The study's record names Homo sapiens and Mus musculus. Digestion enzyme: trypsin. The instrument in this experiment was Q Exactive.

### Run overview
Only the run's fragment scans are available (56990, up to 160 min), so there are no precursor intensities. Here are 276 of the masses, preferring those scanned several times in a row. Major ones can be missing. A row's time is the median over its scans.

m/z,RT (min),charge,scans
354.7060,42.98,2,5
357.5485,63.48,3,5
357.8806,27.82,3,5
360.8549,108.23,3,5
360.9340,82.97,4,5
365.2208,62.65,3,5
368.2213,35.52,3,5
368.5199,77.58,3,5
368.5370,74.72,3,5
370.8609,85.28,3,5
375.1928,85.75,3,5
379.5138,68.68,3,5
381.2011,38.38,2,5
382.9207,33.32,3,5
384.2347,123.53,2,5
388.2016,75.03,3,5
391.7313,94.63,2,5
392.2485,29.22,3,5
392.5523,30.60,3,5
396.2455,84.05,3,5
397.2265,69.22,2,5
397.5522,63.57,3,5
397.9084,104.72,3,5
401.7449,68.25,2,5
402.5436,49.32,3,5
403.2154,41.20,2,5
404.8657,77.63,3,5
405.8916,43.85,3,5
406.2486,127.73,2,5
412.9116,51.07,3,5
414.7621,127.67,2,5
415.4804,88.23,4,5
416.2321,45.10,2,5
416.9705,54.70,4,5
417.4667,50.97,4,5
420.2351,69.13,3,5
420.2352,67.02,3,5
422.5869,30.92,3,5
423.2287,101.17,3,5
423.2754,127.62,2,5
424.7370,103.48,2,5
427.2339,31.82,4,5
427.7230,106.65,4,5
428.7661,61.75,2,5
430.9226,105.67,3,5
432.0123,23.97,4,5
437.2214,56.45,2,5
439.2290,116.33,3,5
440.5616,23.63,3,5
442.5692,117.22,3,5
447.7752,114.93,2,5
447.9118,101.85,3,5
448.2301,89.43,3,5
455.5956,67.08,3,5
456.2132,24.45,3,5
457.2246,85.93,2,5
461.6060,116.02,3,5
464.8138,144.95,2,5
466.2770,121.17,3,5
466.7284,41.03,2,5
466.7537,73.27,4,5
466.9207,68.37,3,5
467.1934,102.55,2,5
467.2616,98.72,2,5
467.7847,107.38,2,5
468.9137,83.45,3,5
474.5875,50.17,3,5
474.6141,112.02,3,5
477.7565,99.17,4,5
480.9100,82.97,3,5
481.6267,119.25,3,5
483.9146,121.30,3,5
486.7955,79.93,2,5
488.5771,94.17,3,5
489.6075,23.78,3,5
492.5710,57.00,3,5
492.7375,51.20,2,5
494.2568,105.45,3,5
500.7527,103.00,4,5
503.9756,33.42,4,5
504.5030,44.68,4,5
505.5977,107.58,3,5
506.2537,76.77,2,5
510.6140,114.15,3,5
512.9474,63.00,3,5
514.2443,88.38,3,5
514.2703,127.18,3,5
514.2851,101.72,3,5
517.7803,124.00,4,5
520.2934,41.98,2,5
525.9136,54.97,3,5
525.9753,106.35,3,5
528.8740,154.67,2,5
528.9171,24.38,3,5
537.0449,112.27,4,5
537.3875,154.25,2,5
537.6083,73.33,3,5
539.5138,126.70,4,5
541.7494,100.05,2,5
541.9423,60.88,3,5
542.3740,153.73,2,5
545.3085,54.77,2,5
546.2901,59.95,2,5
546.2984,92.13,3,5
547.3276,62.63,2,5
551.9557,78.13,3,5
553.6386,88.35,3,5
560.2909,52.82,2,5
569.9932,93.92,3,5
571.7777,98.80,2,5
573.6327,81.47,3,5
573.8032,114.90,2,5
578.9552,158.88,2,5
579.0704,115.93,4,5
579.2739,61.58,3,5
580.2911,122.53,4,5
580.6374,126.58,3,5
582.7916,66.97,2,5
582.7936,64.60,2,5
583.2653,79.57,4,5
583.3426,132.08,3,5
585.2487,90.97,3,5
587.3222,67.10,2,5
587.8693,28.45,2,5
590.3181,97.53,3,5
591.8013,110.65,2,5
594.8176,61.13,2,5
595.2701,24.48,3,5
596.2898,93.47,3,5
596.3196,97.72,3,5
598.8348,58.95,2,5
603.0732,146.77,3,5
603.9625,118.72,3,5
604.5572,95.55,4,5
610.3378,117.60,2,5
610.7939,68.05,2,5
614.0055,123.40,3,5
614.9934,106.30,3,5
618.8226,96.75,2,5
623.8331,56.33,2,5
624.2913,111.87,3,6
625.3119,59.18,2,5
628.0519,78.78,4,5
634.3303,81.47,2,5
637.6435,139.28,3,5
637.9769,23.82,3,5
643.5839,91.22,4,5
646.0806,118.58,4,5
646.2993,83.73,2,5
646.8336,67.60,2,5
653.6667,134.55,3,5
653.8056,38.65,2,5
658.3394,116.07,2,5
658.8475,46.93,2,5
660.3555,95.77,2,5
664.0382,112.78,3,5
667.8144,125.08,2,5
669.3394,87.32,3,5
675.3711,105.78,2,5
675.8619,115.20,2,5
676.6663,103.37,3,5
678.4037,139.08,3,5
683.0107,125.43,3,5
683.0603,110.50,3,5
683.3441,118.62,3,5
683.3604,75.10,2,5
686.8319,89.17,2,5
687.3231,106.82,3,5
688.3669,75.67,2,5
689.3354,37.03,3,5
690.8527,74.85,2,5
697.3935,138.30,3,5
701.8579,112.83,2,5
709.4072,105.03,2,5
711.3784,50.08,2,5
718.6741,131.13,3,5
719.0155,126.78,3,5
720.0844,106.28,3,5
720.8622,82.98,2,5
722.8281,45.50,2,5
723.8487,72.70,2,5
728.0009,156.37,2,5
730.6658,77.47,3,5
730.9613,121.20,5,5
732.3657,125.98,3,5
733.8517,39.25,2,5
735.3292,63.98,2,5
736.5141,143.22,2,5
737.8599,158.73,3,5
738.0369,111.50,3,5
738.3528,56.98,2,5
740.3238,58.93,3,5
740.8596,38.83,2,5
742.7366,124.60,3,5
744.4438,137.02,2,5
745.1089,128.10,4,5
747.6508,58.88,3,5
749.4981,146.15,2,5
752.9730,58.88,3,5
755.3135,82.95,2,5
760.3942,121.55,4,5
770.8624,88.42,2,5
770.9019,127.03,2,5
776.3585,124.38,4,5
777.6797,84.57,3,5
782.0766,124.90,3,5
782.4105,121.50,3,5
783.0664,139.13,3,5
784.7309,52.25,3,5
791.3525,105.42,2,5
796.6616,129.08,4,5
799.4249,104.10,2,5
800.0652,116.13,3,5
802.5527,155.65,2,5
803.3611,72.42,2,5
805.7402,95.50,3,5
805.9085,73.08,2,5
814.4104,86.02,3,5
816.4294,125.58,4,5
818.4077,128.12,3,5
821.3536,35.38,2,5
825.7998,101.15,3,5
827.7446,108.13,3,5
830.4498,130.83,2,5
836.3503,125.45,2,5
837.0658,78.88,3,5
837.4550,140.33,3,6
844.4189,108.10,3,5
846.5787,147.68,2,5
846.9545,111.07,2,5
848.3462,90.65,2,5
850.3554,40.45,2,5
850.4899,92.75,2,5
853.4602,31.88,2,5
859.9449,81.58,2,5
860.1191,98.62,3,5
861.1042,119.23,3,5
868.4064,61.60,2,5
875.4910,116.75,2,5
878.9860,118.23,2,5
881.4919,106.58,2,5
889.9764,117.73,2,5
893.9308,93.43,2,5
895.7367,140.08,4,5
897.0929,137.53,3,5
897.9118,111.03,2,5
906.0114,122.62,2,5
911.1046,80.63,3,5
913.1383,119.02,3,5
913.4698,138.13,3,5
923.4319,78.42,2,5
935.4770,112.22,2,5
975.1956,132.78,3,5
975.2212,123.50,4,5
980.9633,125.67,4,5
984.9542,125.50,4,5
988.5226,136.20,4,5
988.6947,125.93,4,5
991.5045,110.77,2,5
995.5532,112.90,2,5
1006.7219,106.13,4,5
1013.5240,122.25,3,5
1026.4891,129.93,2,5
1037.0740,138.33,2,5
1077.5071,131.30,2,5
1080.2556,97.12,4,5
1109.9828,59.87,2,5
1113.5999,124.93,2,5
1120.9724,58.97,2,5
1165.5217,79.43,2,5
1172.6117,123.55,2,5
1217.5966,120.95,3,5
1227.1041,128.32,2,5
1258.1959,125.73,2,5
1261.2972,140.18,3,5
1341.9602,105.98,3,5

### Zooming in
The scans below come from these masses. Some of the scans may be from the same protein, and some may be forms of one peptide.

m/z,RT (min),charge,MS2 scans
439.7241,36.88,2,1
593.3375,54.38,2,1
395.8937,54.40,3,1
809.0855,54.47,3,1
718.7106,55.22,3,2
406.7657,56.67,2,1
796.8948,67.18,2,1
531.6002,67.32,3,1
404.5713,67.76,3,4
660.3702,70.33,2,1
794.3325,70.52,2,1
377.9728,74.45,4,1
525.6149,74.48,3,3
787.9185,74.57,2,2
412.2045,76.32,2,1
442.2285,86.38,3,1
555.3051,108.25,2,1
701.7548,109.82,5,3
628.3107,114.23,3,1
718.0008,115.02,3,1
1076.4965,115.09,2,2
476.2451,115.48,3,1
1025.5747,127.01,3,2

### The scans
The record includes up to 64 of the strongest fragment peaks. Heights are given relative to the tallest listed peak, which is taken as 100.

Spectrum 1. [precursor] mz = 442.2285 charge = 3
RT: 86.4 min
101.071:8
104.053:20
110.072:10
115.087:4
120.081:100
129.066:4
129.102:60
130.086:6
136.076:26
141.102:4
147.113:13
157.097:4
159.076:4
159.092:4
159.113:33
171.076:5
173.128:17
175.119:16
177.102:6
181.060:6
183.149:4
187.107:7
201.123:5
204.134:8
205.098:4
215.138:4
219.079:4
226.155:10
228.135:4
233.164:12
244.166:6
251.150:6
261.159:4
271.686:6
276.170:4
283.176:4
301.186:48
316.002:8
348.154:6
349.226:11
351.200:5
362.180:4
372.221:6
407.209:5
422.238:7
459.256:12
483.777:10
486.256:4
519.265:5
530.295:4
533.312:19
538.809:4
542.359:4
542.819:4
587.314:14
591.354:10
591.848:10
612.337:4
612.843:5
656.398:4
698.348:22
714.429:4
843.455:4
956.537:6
Fragment ions:
147.11 y1 +K
204.13 y2 +G
301.19 y3 +P
372.22 y4 +A
459.26 y5 +S
530.30 y6 +A
587.31 y7 +G
276.17 b2 +FK
407.21 b3 +M
129.10 y1-H2O
130.09 y1-NH3
187.11 y2-NH3
283.18 y3-H2O
486.26 b4-H2O
104.05 immonium M
120.08 immonium F
Best match: FKMPSFGASAPGK (99%)

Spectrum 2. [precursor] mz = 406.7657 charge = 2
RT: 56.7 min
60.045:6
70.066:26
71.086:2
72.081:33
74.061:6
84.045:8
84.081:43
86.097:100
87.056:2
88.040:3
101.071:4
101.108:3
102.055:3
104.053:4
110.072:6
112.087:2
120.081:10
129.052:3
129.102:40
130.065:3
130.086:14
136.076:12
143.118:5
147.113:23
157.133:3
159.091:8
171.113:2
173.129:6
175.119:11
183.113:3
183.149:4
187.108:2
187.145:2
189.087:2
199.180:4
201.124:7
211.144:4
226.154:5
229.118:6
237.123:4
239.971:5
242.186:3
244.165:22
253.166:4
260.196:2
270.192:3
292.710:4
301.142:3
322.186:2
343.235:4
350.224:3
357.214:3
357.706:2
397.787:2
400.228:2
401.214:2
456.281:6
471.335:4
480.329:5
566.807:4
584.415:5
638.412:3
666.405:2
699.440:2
Fragment ions:
147.11 y1 +K
244.17 y2 +P
343.24 y3 +V
584.42 y5 +LK
292.71 y5²⁺
699.44 y6 +D
350.22 y6²⁺
229.12 b2 +LD
129.10 y1-H2O
130.09 y1-NH3
226.15 y2-H2O
201.12 a2
242.19 int LK
357.21 int DLK
456.28 int DLKV
70.07 immonium P
72.08 immonium V
84.08 immonium K-NH3
86.10 immonium L/I
88.04 immonium D
101.11 immonium K
Best match: LDLKVPK (99%)

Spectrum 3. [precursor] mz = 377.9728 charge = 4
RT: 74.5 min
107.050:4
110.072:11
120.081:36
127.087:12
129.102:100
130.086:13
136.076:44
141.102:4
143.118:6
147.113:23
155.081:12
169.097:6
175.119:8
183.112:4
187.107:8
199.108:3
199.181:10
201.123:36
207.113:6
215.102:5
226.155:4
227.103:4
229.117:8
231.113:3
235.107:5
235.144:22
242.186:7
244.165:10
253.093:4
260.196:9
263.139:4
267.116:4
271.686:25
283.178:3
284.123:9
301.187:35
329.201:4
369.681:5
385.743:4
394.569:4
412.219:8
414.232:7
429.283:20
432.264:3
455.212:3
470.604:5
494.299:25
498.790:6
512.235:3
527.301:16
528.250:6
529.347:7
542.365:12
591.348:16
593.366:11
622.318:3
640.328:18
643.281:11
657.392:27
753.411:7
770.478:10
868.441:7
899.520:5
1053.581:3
Fragment ions:
147.11 y1 +K
244.17 y2 +P
301.19 y3 +G
429.28 y4 +K
542.37 y5 +I
271.69 y5²⁺
657.39 y6 +D
329.20 y6²⁺
770.48 y7 +I
385.74 y7²⁺
899.52 y8 +E
498.79 y9²⁺ +P
527.30 y10²⁺ +G
591.35 y11²⁺ +K
394.57 y11³⁺
432.26 y12³⁺ +L
470.60 y13³⁺ +D
215.10 b2 +VD
129.10 y1-H2O
130.09 y1-NH3
226.16 y2-H2O
283.18 y3-H2O
187.11 a2
284.12 int GPE
412.22 int KGPE
414.23 int DLKG
455.21 int PEID
Best match: VDLKGPEIDIKGPK (99%)

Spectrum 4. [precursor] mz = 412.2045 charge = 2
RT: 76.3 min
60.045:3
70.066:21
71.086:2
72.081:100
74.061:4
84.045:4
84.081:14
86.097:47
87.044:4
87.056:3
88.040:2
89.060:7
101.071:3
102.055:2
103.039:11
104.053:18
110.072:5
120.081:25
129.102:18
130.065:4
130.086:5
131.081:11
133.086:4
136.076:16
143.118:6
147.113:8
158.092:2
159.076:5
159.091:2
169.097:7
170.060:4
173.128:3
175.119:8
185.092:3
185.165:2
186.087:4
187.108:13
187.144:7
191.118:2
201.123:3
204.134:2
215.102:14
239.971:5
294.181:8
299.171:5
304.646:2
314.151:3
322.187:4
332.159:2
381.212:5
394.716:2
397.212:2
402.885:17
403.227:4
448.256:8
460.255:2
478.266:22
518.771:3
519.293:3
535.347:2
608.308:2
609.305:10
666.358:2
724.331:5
Fragment ions:
147.11 y1 +K
294.18 y2 +F
381.21 y3 +S
478.27 y4 +P
609.31 y5 +M
724.33 y6 +D
215.10 b2 +VD
129.10 y1-H2O
130.09 y1-NH3
460.26 y4-H2O
187.11 a2
185.09 int PS
314.15 int PSF-H2O
332.16 int PSF
60.05 immonium S
70.07 immonium P
72.08 immonium V
84.08 immonium K-NH3
88.04 immonium D
104.05 immonium M
120.08 immonium F
Best match: VDMPSFK (99%)

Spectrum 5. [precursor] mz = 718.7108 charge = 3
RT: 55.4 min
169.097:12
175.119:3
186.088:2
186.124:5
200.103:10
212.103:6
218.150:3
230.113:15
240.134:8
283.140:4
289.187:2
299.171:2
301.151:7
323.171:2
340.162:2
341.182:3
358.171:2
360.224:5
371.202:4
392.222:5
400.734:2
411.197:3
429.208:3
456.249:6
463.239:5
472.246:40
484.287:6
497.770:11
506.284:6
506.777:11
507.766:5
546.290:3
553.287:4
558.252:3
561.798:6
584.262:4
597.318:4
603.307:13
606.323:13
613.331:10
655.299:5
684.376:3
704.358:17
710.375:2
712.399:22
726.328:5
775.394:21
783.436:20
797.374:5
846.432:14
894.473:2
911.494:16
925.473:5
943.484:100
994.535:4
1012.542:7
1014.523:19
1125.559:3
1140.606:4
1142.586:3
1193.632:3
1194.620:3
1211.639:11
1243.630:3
Fragment ions:
218.15 y2 +AK
289.19 y3 +A
360.22 y4 +A
546.29 y6 +GE
603.31 y7 +G
704.36 y8 +T
775.39 y9 +A
846.43 y10 +A
943.48 y11 +P
472.25 y11²⁺
1014.52 y12 +A
507.77 y12²⁺
1142.59 y13 +Q
1243.63 y14 +T
186.09 b3 +GGA
371.20 b5 +GK
484.29 b6 +L
613.33 b7 +E
712.40 b8 +V
783.44 b9 +A
392.22 b9²⁺
911.49 b10 +Q
456.25 b10²⁺
1012.54 b11 +T
506.78 b11²⁺
1140.61 b12 +Q
1211.64 b13 +A
606.32 b13²⁺
925.47 y11-H2O
463.24 y11-H2O²⁺
1125.56 y13-NH3
894.47 b10-NH3
994.54 b11-H2O
497.77 b11-H2O²⁺
561.80 b12-H2O²⁺
1193.63 b13-H2O
1194.62 b13-NH3
597.32 b13-H2O²⁺
169.10 int AP
186.12 int GK
200.10 int AQ
212.10 int QT-H2O
230.11 int QT
240.13 int APA
283.14 int AQT-H2O
299.17 int VAQ
301.15 int AQT
340.16 int QTQ-H2O
341.18 int PAAT
358.17 int QTQ
429.21 int AQTQ
Best match: GGAGKLEVAQTQAPAATGGEAAAK (99%)

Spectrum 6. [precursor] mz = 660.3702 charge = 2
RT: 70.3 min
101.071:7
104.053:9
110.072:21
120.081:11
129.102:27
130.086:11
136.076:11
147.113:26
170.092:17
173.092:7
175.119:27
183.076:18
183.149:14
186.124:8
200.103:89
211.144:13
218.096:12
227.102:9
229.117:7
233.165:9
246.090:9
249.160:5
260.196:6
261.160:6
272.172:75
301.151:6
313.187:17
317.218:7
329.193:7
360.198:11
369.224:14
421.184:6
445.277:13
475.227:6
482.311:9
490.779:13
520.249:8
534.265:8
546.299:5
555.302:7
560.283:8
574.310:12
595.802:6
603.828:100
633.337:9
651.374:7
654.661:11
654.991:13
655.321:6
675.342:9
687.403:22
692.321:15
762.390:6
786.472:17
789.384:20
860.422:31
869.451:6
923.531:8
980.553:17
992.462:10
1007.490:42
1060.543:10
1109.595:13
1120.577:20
Fragment ions:
147.11 y1 +K
260.20 y2 +L
317.22 y3 +G
445.28 y5 +GA
687.40 y7 +LE
786.47 y8 +V
923.53 y9 +H
980.55 y10 +G
490.78 y10²⁺
1109.60 y11 +E
555.30 y11²⁺
603.83 y12²⁺ +P
211.14 b2 +LP
534.27 b5 +EGH
633.34 b6 +V
1060.54 b11
129.10 y1-H2O
130.09 y1-NH3
546.30 y11-H2O²⁺
183.15 a2
421.18 int PEGH
520.25 int PEGHV
110.07 immonium H
Best match: LPEGHVLEGAGLK (99%)
Probably mixed in: AQIFANTVDNAR (2+), giving y1 175.12, b2 200.10, b3 313.19, y3 360.20, y4 475.23, y6 675.34, y7 789.38, y8 860.42, y9 1007.49, y10 1120.58

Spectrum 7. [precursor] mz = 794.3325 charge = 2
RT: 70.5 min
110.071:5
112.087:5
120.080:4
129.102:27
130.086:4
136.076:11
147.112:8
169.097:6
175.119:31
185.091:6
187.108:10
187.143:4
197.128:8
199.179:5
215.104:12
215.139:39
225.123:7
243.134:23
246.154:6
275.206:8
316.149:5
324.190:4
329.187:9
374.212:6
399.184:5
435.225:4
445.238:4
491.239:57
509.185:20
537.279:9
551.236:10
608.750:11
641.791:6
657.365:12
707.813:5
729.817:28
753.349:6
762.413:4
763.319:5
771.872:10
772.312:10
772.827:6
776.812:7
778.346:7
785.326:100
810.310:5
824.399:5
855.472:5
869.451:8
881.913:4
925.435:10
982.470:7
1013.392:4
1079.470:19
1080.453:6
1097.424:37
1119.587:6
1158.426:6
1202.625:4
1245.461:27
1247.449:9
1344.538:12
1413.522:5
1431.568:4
Fragment ions: nothing assigned
Best match: unidentified

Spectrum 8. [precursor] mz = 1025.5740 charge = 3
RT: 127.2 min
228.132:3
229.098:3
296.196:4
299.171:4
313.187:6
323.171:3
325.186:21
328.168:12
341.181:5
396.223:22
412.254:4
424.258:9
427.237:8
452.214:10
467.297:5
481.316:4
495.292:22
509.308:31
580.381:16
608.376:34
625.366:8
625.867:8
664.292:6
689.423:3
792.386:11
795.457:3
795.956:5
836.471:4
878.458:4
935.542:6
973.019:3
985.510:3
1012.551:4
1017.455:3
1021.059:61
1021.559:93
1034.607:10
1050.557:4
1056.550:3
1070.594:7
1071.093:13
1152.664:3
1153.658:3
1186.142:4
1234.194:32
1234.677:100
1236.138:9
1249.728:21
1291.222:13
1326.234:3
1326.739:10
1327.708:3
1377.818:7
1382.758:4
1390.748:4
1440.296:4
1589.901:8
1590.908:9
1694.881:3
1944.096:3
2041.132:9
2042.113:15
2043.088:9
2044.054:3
Fragment ions:
1152.66 y11
1249.73 y12 +P
625.37 y12²⁺
1377.82 y13 +K
689.42 y13²⁺
1589.90 y15 +PD
795.46 y15²⁺
2041.13 y19
1021.06 y19²⁺
1070.59 y20²⁺ +V
1234.19 y23²⁺ +PMV
1326.23 y25²⁺ +AL
296.20 b3 +VPV
424.26 b4 +Q
495.29 b5 +A
608.38 b6 +L
836.47 b8 +PM
935.54 b9 +V
1034.61 b10 +V
481.32 y4-NH3
1012.55 y19-NH3²⁺
467.30 a5
580.38 a6
299.17 int VQA
313.19 int QAL
323.17 int PPQ
325.19 int PVQ
328.17 int PMV
341.18 int PDK
396.22 int PVQA
412.25 int VQAL
427.24 int PMVV
452.21 int PPQE
509.31 int PVQAL
664.29 int PPQEPD
625.87 y12²⁺ iso1
795.96 y15²⁺ iso1
1021.56 y19²⁺ iso1
1071.09 y20²⁺ iso1
1153.66 y11 iso1
1590.91 y15 iso1
Best match: VPVQALPMVVPPQEPDKPPANVATTLPIR (90%)

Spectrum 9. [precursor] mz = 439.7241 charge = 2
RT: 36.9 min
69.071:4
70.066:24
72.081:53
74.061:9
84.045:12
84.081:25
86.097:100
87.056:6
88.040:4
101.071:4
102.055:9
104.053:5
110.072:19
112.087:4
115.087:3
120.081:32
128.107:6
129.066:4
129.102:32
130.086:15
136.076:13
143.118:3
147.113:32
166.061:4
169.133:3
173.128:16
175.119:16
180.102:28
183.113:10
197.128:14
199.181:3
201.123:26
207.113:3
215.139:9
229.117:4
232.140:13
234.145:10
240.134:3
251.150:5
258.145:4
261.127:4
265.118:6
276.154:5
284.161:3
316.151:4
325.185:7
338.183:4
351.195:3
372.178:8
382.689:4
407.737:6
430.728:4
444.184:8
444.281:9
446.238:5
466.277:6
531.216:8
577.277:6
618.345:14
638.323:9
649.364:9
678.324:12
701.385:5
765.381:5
Fragment ions:
175.12 y1 +R
232.14 y2 +G
446.24 y4 +VD
577.28 y5 +M
678.32 y6 +T
201.12 b2 +VT
183.11 b2-H2O
284.16 b3-H2O
173.13 a2
72.08 immonium V
74.06 immonium T
88.04 immonium D
104.05 immonium M
112.09 immonium R-NH3
Best match: VTTMVDGR (99%)

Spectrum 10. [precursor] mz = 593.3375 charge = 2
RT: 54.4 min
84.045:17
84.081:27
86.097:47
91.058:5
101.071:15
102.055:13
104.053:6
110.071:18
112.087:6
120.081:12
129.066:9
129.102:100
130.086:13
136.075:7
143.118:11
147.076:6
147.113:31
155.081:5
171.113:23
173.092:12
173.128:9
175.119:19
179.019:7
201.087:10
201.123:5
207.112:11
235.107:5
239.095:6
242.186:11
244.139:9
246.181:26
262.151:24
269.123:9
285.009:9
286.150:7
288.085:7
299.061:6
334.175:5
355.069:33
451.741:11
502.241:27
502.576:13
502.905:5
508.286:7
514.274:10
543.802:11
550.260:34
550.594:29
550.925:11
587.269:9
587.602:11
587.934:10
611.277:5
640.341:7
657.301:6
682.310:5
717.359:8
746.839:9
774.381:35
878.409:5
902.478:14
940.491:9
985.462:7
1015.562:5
Fragment ions:
147.11 y1 +K
246.18 y2 +V
717.36 y6
774.38 y7 +G
902.48 y8 +K
451.74 y8²⁺
1015.56 y9 +L
508.29 y9²⁺
543.80 y10²⁺ +A
171.11 b2 +VA
940.49 b9
129.10 y1-H2O
130.09 y1-NH3
143.12 a2
84.05 immonium Q-NH3
84.08 immonium K-NH3
86.10 immonium L/I
101.07 immonium Q
104.05 immonium M
Best match: VALKGPQMDVK (99%)

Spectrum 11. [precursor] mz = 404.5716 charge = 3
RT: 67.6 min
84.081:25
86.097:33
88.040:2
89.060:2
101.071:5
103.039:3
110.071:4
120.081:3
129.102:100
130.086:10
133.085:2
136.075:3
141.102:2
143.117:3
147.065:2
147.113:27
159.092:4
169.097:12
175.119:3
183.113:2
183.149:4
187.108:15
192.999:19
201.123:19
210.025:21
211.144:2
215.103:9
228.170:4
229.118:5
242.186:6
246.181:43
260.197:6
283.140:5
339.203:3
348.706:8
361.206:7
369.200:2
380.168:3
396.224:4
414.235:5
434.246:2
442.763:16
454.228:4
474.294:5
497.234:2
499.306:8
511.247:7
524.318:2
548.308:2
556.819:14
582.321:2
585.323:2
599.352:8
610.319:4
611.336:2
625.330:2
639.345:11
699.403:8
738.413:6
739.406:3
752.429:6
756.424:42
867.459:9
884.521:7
Fragment ions:
147.11 y1 +K
246.18 y2 +V
361.21 y3 +D
474.29 y4 +I
699.40 y6 +PQ
756.42 y7 +G
884.52 y8 +K
442.76 y8²⁺
499.31 y9²⁺ +L
556.82 y10²⁺ +D
215.10 b2 +VD
738.41 b7
129.10 y1-H2O
130.09 y1-NH3
228.17 y2-H2O
585.32 y5-NH3
434.25 y8-NH3²⁺
548.31 y10-NH3²⁺
187.11 a2
201.12 int DL-CO
229.12 int DL
242.19 int LK
283.14 int GPQ
339.20 int PQI
396.22 int GPQI
414.24 int DLKG
454.23 int PQID
84.08 immonium K-NH3
86.10 immonium L/I
88.04 immonium D
101.07 immonium Q
Best match: VDLKGPQIDVK (95%)

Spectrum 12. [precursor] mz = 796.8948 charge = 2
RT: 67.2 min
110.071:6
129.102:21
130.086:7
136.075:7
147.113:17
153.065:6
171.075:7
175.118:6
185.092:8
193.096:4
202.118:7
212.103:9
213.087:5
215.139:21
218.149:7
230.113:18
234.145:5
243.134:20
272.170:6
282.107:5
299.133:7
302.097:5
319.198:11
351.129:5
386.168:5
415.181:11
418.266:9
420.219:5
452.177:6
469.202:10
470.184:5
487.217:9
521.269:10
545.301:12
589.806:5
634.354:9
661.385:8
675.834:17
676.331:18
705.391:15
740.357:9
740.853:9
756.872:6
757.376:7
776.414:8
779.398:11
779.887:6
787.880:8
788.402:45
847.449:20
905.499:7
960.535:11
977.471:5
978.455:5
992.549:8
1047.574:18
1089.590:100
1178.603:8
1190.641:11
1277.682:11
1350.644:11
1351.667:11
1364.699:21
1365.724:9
Fragment ions:
147.11 y1 +K
218.15 y2 +A
319.20 y3 +T
418.27 y4 +V
661.39 y6 +KD
776.41 y7 +D
847.45 y8 +A
960.54 y9 +L
1047.57 y10 +S
1178.60 y11 +M
589.81 y11²⁺
1350.64 y13 +GD
675.83 y13²⁺
740.36 y14²⁺ +E
243.13 b2 +LE
415.18 b4 +GD
129.10 y1-H2O
130.09 y1-NH3
215.14 a2
787.88 p-H2O²⁺
302.10 int EGD
676.33 y13²⁺ iso1
740.85 y14²⁺ iso1
Best match: LEGDMSLADKDVTAK (99%)
Probably mixed in: QTSSTPSSLALTSASR (2+), giving y1 175.12, b2 230.11, y4 420.22, y5 521.27, y6 634.35, y7 705.39, y9 905.50, y11 1089.59, y12 1190.64, y14 1364.70

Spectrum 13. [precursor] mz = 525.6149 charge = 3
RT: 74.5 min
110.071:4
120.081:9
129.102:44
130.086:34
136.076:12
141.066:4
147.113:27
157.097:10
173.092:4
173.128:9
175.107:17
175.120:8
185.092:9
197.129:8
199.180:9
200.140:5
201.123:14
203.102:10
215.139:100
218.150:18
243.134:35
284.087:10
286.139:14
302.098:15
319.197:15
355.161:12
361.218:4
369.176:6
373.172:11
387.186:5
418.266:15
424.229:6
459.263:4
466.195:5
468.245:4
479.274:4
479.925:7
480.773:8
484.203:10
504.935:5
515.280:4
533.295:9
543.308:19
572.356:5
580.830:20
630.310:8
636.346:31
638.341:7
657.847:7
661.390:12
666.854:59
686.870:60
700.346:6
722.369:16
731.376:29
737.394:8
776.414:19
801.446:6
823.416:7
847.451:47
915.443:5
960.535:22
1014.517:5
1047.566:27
Fragment ions:
147.11 y1 +K
218.15 y2 +A
319.20 y3 +T
418.27 y4 +V
533.30 y5 +D
661.39 y6 +K
776.41 y7 +D
847.45 y8 +A
424.23 y8²⁺
960.54 y9 +L
480.77 y9²⁺
1047.57 y10 +S
580.83 y11²⁺ +L
638.34 y12²⁺ +D
666.85 y13²⁺ +G
731.38 y14²⁺ +E
243.13 b2 +LE
129.10 y1-H2O
130.09 y1-NH3
200.14 y2-H2O
201.12 y2-NH3
515.28 y5-H2O
657.85 y13-H2O²⁺
722.37 y14-H2O²⁺
215.14 a2
173.09 int TA
284.09 int EGD-H2O
286.14 int GDL
302.10 int EGD
373.17 int GDLS
387.19 int SLAD
Best match: LEGDLSLADKDVTAK (99%)

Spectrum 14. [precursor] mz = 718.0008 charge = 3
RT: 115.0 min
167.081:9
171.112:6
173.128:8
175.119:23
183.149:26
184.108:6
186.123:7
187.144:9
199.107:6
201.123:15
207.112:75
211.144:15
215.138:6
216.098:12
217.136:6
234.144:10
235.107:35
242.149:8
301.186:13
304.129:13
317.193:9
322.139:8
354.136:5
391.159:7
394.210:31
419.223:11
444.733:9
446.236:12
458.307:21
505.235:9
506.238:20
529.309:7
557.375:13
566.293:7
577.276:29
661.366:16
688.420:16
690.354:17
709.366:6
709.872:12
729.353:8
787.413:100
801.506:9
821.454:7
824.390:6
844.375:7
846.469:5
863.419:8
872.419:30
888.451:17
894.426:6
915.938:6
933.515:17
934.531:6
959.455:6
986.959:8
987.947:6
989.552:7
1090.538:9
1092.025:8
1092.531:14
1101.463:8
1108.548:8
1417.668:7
Fragment ions:
175.12 y1 +R
317.19 y3 +AA
446.24 y4 +E
577.28 y5 +M
690.35 y6 +L
787.41 y7 +P
394.21 y7²⁺
444.73 y8²⁺ +T
1108.55 y10 +GY
216.10 b3 +GAS
1101.46 b11
1090.54 y10-H2O
304.13 int GYT-H2O
322.14 int GYT
Best match: GASLEEVNDEGYTPLMEAAR (99%)

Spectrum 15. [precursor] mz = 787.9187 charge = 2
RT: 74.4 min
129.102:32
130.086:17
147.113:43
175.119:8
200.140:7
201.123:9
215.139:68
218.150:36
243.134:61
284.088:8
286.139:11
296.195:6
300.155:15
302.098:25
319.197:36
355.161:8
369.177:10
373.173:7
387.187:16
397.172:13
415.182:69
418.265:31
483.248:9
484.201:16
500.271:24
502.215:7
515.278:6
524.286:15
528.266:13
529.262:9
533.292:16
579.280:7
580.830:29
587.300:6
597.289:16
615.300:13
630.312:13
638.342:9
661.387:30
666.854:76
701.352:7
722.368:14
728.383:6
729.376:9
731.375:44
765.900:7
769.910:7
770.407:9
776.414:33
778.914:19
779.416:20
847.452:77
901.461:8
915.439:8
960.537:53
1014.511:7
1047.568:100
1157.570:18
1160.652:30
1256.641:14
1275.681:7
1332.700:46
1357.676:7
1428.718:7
The same neutral mass as scan 13, in a different charge state and at about the same time. Shared peaks include scan 13's y7, y8, y9, y10, y11²⁺, y12²⁺, y13²⁺ and y14²⁺.
Fragment ions:
147.11 y1 +K
218.15 y2 +A
319.20 y3 +T
418.27 y4 +V
533.29 y5 +D
661.39 y6 +K
776.41 y7 +D
847.45 y8 +A
960.54 y9 +L
1047.57 y10 +S
524.29 y10²⁺
1160.65 y11 +L
580.83 y11²⁺
1275.68 y12 +D
638.34 y12²⁺
1332.70 y13 +G
666.85 y13²⁺
731.38 y14²⁺ +E
243.13 b2 +LE
300.16 b3 +G
415.18 b4 +D
528.27 b5 +L
615.30 b6 +S
728.38 b7 +L
1157.57 b11
1256.64 b12 +V
1357.68 b13 +T
1428.72 b14 +A
129.10 y1-H2O
130.09 y1-NH3
200.14 y2-H2O
201.12 y2-NH3
515.28 y5-H2O
722.37 y14-H2O²⁺
397.17 b4-H2O
597.29 b6-H2O
215.14 a2
387.19 a4
500.27 a5
587.30 a6
778.91 p-H2O²⁺
284.09 int EGD-H2O
286.14 int GDL
302.10 int EGD
373.17 int GDLS
779.42 p-H2O²⁺ iso1
Best match: LEGDLSLADKDVTAK (99%)

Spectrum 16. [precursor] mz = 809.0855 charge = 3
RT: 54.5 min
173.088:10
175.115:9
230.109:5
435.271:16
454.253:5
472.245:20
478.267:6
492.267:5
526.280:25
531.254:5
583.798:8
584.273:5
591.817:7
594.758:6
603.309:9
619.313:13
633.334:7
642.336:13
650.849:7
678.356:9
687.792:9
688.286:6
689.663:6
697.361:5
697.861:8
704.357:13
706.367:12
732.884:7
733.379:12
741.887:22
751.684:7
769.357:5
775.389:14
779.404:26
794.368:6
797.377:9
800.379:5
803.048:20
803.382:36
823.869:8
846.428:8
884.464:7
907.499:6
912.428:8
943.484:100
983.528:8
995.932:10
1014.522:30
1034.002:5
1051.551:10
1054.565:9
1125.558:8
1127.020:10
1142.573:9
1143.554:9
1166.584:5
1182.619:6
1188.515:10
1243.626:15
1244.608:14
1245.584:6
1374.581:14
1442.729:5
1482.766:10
Compared with scan 5, the neutral mass is about 271.12 Da heavier. Shared peaks include that scan's y8, y9, y10, y11, y11²⁺, y12, y13 and y14. Moved by the same mass: scan 5's b5 to 642.34 (b7 here), b7 to 884.46 (b9 here), b8 to 983.53 (b10 here), b9 to 1054.57 (b11 here), b10 to 1182.62 (b12 here).
Fragment ions:
603.31 y7
704.36 y8 +T
775.39 y9 +A
846.43 y10 +A
943.48 y11 +P
472.25 y11²⁺
1014.52 y12 +A
1142.57 y13 +Q
1243.63 y14 +T
1442.73 y16 +AQ
642.34 b7
884.46 b9 +LE
983.53 b10 +V
492.27 b10²⁺
1054.57 b11 +A
1182.62 b12 +Q
591.82 b12²⁺
706.37 b14²⁺ +TQ
1482.77 b15 +A
741.89 b15²⁺
1125.56 y13-NH3
633.33 b13-H2O²⁺
697.36 b14-H2O²⁺
697.86 b14-NH3²⁺
732.88 b15-H2O²⁺
733.38 b15-NH3²⁺
Best match: DRGGAGKLEVAQTQAPAATGGEAAAK (90%)

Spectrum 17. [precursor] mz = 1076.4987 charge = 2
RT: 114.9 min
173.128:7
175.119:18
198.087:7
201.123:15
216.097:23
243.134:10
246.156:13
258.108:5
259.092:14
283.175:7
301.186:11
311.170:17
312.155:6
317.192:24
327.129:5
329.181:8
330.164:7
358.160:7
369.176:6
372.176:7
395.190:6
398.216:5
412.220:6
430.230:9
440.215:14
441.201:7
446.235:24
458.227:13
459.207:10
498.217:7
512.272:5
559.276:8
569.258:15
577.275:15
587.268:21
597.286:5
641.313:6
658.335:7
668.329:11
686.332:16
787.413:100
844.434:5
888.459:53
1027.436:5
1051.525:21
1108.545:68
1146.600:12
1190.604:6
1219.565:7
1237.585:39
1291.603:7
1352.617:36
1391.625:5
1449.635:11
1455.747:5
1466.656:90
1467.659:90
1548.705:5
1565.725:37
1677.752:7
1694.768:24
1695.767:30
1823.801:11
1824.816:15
Same neutral mass as scan 14, in a different charge state and at about the same time. Shared peaks include that scan's b3, y1, y3, y4, y5, y7 and y10.
Fragment ions:
175.12 y1 +R
246.16 y2 +A
317.19 y3 +A
446.24 y4 +E
577.28 y5 +M
787.41 y7 +PL
888.46 y8 +T
1051.53 y9 +Y
1108.55 y10 +G
1237.59 y11 +E
1352.62 y12 +D
1466.66 y13 +N
1565.73 y14 +V
1694.77 y15 +E
1823.80 y16 +E
216.10 b3 +GAS
329.18 b4 +L
458.23 b5 +E
587.27 b6 +E
686.33 b7 +V
1219.57 y11-H2O
1449.64 y13-NH3
1548.71 y14-NH3
1677.75 y15-NH3
198.09 b3-H2O
311.17 b4-H2O
440.22 b5-H2O
569.26 b6-H2O
668.33 b7-H2O
301.19 a4
430.23 a5
559.28 a6
658.34 a7
173.13 int SL-CO
201.12 int SL
243.13 int LE
259.09 int EE
312.16 int SLE-H2O
330.16 int SLE
358.16 int EEV
372.18 int LEE
459.21 int SLEE
1467.66 y13 iso1
1695.77 y15 iso1
1824.82 y16 iso1
Best match: GASLEEVNDEGYTPLMEAAR (99%)

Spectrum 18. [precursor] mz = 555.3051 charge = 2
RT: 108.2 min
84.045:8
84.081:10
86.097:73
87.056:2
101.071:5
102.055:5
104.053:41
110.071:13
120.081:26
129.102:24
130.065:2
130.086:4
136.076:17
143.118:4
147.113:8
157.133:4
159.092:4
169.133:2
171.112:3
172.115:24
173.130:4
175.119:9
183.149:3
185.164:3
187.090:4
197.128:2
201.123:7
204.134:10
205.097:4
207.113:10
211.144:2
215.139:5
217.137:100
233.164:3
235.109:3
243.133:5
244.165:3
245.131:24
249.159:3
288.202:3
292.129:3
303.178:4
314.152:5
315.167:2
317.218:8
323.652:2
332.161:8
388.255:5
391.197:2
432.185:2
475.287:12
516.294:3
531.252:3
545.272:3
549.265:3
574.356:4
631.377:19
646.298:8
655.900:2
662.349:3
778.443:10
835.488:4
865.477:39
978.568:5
Fragment ions:
147.11 y1 +K
204.13 y2 +G
317.22 y3 +L
388.26 y4 +A
475.29 y5 +S
574.36 y6 +V
631.38 y7 +G
778.44 y8 +F
865.48 y9 +S
978.57 y10 +L
245.13 b2 +ML
332.16 b3 +S
129.10 y1-H2O
130.09 y1-NH3
314.15 b3-H2O
217.14 a2
143.12 int LG-CO
171.11 int LG
173.13 int LS-CO
201.12 int LS
205.10 int FG
207.11 int SF-CO
235.11 int SF
292.13 int SFG
315.17 int GVSA
391.20 int SFGV
84.08 immonium K-NH3
86.10 immonium L/I
104.05 immonium M
120.08 immonium F
Best match: MLSFGVSALGK (99%)

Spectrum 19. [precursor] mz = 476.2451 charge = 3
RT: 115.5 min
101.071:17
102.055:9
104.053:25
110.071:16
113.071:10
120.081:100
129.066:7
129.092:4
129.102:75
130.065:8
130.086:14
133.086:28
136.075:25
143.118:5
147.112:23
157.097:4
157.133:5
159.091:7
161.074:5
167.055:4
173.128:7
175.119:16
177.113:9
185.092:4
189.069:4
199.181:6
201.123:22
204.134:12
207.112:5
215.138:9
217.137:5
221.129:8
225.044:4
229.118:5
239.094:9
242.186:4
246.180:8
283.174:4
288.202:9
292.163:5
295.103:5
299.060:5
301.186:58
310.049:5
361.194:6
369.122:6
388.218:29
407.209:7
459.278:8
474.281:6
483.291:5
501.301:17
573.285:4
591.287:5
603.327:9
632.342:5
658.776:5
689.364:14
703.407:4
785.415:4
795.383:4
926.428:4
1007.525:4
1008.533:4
Fragment ions:
147.11 y1 +K
204.13 y2 +G
301.19 y3 +P
388.22 y4 +S
501.30 y5 +L
632.34 y6 +M
689.36 y7 +G
407.21 b3 +FKM
795.38 b7
926.43 b8 +M
129.10 y1-H2O
130.09 y1-NH3
283.17 y3-H2O
483.29 y5-H2O
573.29 b5-H2O
157.10 int PS-CO
161.07 int GM-CO
173.13 int LS-CO
185.09 int PS
189.07 int GM
201.12 int LS
104.05 immonium M
120.08 immonium F
Best match: FKMPSFGMLSPGK (99%)

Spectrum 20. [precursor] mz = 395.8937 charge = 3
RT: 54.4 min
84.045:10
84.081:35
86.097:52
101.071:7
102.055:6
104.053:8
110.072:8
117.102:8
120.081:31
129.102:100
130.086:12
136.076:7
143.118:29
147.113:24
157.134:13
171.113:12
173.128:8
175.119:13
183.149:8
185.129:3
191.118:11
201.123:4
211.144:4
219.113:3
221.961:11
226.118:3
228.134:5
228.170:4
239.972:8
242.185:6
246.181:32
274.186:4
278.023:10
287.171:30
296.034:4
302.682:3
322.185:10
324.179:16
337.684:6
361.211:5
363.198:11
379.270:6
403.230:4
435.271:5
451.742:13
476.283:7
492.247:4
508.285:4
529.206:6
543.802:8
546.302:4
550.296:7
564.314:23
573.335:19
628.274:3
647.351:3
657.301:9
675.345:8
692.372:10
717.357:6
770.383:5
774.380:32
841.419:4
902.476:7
Same neutral mass as scan 10, in a different charge state and at about the same time. Shared peaks include that scan's y1, y2, y6, y7, y8, y8²⁺, y9²⁺ and y10²⁺.
Fragment ions:
147.11 y1 +K
246.18 y2 +V
361.21 y3 +D
492.25 y4 +M
717.36 y6 +PQ
774.38 y7 +G
902.48 y8 +K
451.74 y8²⁺
508.29 y9²⁺ +L
543.80 y10²⁺ +A
171.11 b2 +VA
129.10 y1-H2O
130.09 y1-NH3
228.17 y2-H2O
143.12 a2
84.05 immonium Q-NH3
84.08 immonium K-NH3
86.10 immonium L/I
101.07 immonium Q
104.05 immonium M
Best match: VALKGPQMDVK (99%)

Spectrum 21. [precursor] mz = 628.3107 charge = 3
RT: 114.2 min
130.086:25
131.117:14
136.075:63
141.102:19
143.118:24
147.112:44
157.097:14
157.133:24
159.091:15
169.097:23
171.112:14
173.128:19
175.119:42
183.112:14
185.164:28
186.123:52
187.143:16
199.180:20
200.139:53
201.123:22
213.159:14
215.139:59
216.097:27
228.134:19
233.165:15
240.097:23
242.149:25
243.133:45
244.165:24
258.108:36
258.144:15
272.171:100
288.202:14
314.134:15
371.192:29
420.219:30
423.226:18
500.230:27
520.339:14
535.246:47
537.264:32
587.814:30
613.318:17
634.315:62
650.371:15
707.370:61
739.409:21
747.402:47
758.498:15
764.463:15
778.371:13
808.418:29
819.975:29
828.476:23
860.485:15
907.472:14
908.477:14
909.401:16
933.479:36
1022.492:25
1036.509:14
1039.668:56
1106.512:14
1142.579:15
Fragment ions:
147.11 y1 +K
423.23 y3 +FE
537.26 y4 +N
707.37 y6 +GI
808.42 y7 +T
1036.51 y10 +GGN
243.13 b2 +LE
371.19 b3 +Q
500.23 b4 +E
613.32 b5 +L
130.09 y1-NH3
258.14 y2-H2O
1106.51 y11-NH3
215.14 a2
Best match: LEQELFSGGNTGINFEK (99%)

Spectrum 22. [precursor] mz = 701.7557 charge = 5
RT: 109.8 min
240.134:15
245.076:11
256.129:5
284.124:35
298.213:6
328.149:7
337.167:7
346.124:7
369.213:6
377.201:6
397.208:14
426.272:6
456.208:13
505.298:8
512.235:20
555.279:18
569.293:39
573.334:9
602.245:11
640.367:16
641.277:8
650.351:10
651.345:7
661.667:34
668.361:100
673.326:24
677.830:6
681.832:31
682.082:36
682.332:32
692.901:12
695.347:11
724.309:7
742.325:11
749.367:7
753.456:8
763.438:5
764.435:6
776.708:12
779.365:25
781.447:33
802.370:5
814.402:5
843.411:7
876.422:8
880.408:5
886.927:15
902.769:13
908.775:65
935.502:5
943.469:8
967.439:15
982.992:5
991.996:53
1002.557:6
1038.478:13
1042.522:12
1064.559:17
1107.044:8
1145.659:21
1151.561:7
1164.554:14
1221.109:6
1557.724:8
Fragment ions:
377.20 y3 +TEK
505.30 y4 +K
749.37 y6 +ED
880.41 y7 +M
967.44 y8 +S
1038.48 y9 +A
1151.56 y10 +L
1557.72 y14
779.37 y14²⁺
843.41 y15²⁺ +K
886.93 y16²⁺ +S
943.47 y17²⁺ +L
992.00 y18²⁺ +P
661.67 y18³⁺
1042.52 y19²⁺ +T
695.35 y19³⁺
1107.04 y20²⁺ +E
1164.55 y21²⁺ +D
776.71 y21³⁺
814.40 y22³⁺ +I
876.42 y24³⁺ +GE
908.78 y25³⁺ +P
569.29 b5
668.36 b6 +V
781.45 b7 +L
1064.56 b10 +PGE
982.99 y18-H2O²⁺
650.35 b6-H2O
763.44 b7-H2O
640.37 a6
245.08 int DE
284.12 int PGE
328.15 int PET
346.12 int DET
397.21 int LPGE
426.27 int PLSK
456.21 int PETQ
512.24 int PGEID
555.28 int PETQV
641.28 int PGEIDE
Best match: LPETQVLPGEIDETPLSKPGHDLASMEDKTEK (99%)

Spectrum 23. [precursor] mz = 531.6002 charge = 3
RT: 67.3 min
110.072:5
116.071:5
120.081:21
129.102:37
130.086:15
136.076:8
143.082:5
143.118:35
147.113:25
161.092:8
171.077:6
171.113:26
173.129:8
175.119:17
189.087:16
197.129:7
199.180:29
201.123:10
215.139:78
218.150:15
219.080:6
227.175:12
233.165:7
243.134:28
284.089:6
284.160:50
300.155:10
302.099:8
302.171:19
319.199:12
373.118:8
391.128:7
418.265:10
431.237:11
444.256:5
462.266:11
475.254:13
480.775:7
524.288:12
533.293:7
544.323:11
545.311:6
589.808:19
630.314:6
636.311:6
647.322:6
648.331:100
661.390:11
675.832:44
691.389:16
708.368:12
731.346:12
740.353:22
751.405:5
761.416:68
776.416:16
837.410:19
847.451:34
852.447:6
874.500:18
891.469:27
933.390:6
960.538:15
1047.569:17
Same neutral mass as scan 12, in a different charge state and at about the same time. Shared peaks include scan 12's y6, y7, y8, y9, y10, y11²⁺, y13²⁺ and y14²⁺.
Fragment ions:
147.11 y1 +K
218.15 y2 +A
319.20 y3 +T
418.27 y4 +V
533.29 y5 +D
661.39 y6 +K
776.42 y7 +D
847.45 y8 +A
960.54 y9 +L
480.78 y9²⁺
1047.57 y10 +S
524.29 y10²⁺
589.81 y11²⁺ +M
647.32 y12²⁺ +D
675.83 y13²⁺ +G
740.35 y14²⁺ +E
243.13 b2 +LE
300.16 b3 +G
129.10 y1-H2O
130.09 y1-NH3
201.12 y2-NH3
302.17 y3-NH3
731.35 y14-H2O²⁺
215.14 a2
284.09 int EGD-H2O
302.10 int EGD
391.13 int GDMS
Best match: LEGDMSLADKDVTAK (99%)
Probably mixed in: STIIGESISR (2+), giving y1 175.12, b2 189.09, y4 462.27, y6 648.33, y7 761.42, y8 874.50

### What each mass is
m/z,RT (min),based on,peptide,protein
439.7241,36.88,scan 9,VTTMVDGR,TRIM56
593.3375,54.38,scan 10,VALKGPQMDVK,AHNAK2
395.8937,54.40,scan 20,VALKGPQMDVK,AHNAK2
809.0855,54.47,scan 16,DRGGAGKLEVAQTQAPAATGGEAAAK,AHNAK2
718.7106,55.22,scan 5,GGAGKLEVAQTQAPAATGGEAAAK,AHNAK2
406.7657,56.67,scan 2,LDLKVPK,AHNAK2
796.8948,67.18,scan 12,LEGDMSLADKDVTAK,AHNAK2
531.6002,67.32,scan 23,LEGDMSLADKDVTAK,AHNAK2
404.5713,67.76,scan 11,VDLKGPQIDVK,AHNAK2
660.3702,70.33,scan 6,LPEGHVLEGAGLK,AHNAK2
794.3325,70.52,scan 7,no label,-
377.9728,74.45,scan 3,VDLKGPEIDIKGPK,AHNAK2
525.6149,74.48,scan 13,LEGDLSLADKDVTAK,AHNAK2
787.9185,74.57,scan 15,LEGDLSLADKDVTAK,AHNAK2
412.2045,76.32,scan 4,VDMPSFK,AHNAK2
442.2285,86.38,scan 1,FKMPSFGASAPGK,AHNAK2
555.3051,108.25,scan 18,MLSFGVSALGK,AHNAK2
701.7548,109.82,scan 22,LPETQVLPGEIDETPLSKPGHDLASMEDKTEK,AHNAK2
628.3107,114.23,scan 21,LEQELFSGGNTGINFEK,DDX3X (or a close relative)
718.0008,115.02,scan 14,GASLEEVNDEGYTPLMEAAR,ANKRD17
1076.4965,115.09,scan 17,GASLEEVNDEGYTPLMEAAR,ANKRD17
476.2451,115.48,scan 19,FKMPSFGMLSPGK,AHNAK2
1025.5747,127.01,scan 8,VPVQALPMVVPPQEPDKPPANVATTLPIR,ANKRD17

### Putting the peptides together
- Scans 1, 2, 3, 4, 5, 6, 10, 11, 12, 13, 15, 16, 18, 19, 20, 22 and 23: 14 peptides of Protein AHNAK2 (AHNAK2, Q8IVF2). These scans cover residues 929-939, 980-994, 1168-1180, 1424-1437, 1754-1764, 1909-1915, 2300-2314, 2325-2335, 3211-3223, 3418-3424, 4468-4480, 5206-5231 and 5315-5346 of its 5795 residues.
- Scans 8, 14 and 17: 2 peptides of Ankyrin repeat domain-containing protein 17 (ANKRD17, O75179). These scans cover residues 490-509 and 747-775 of its 2603 residues.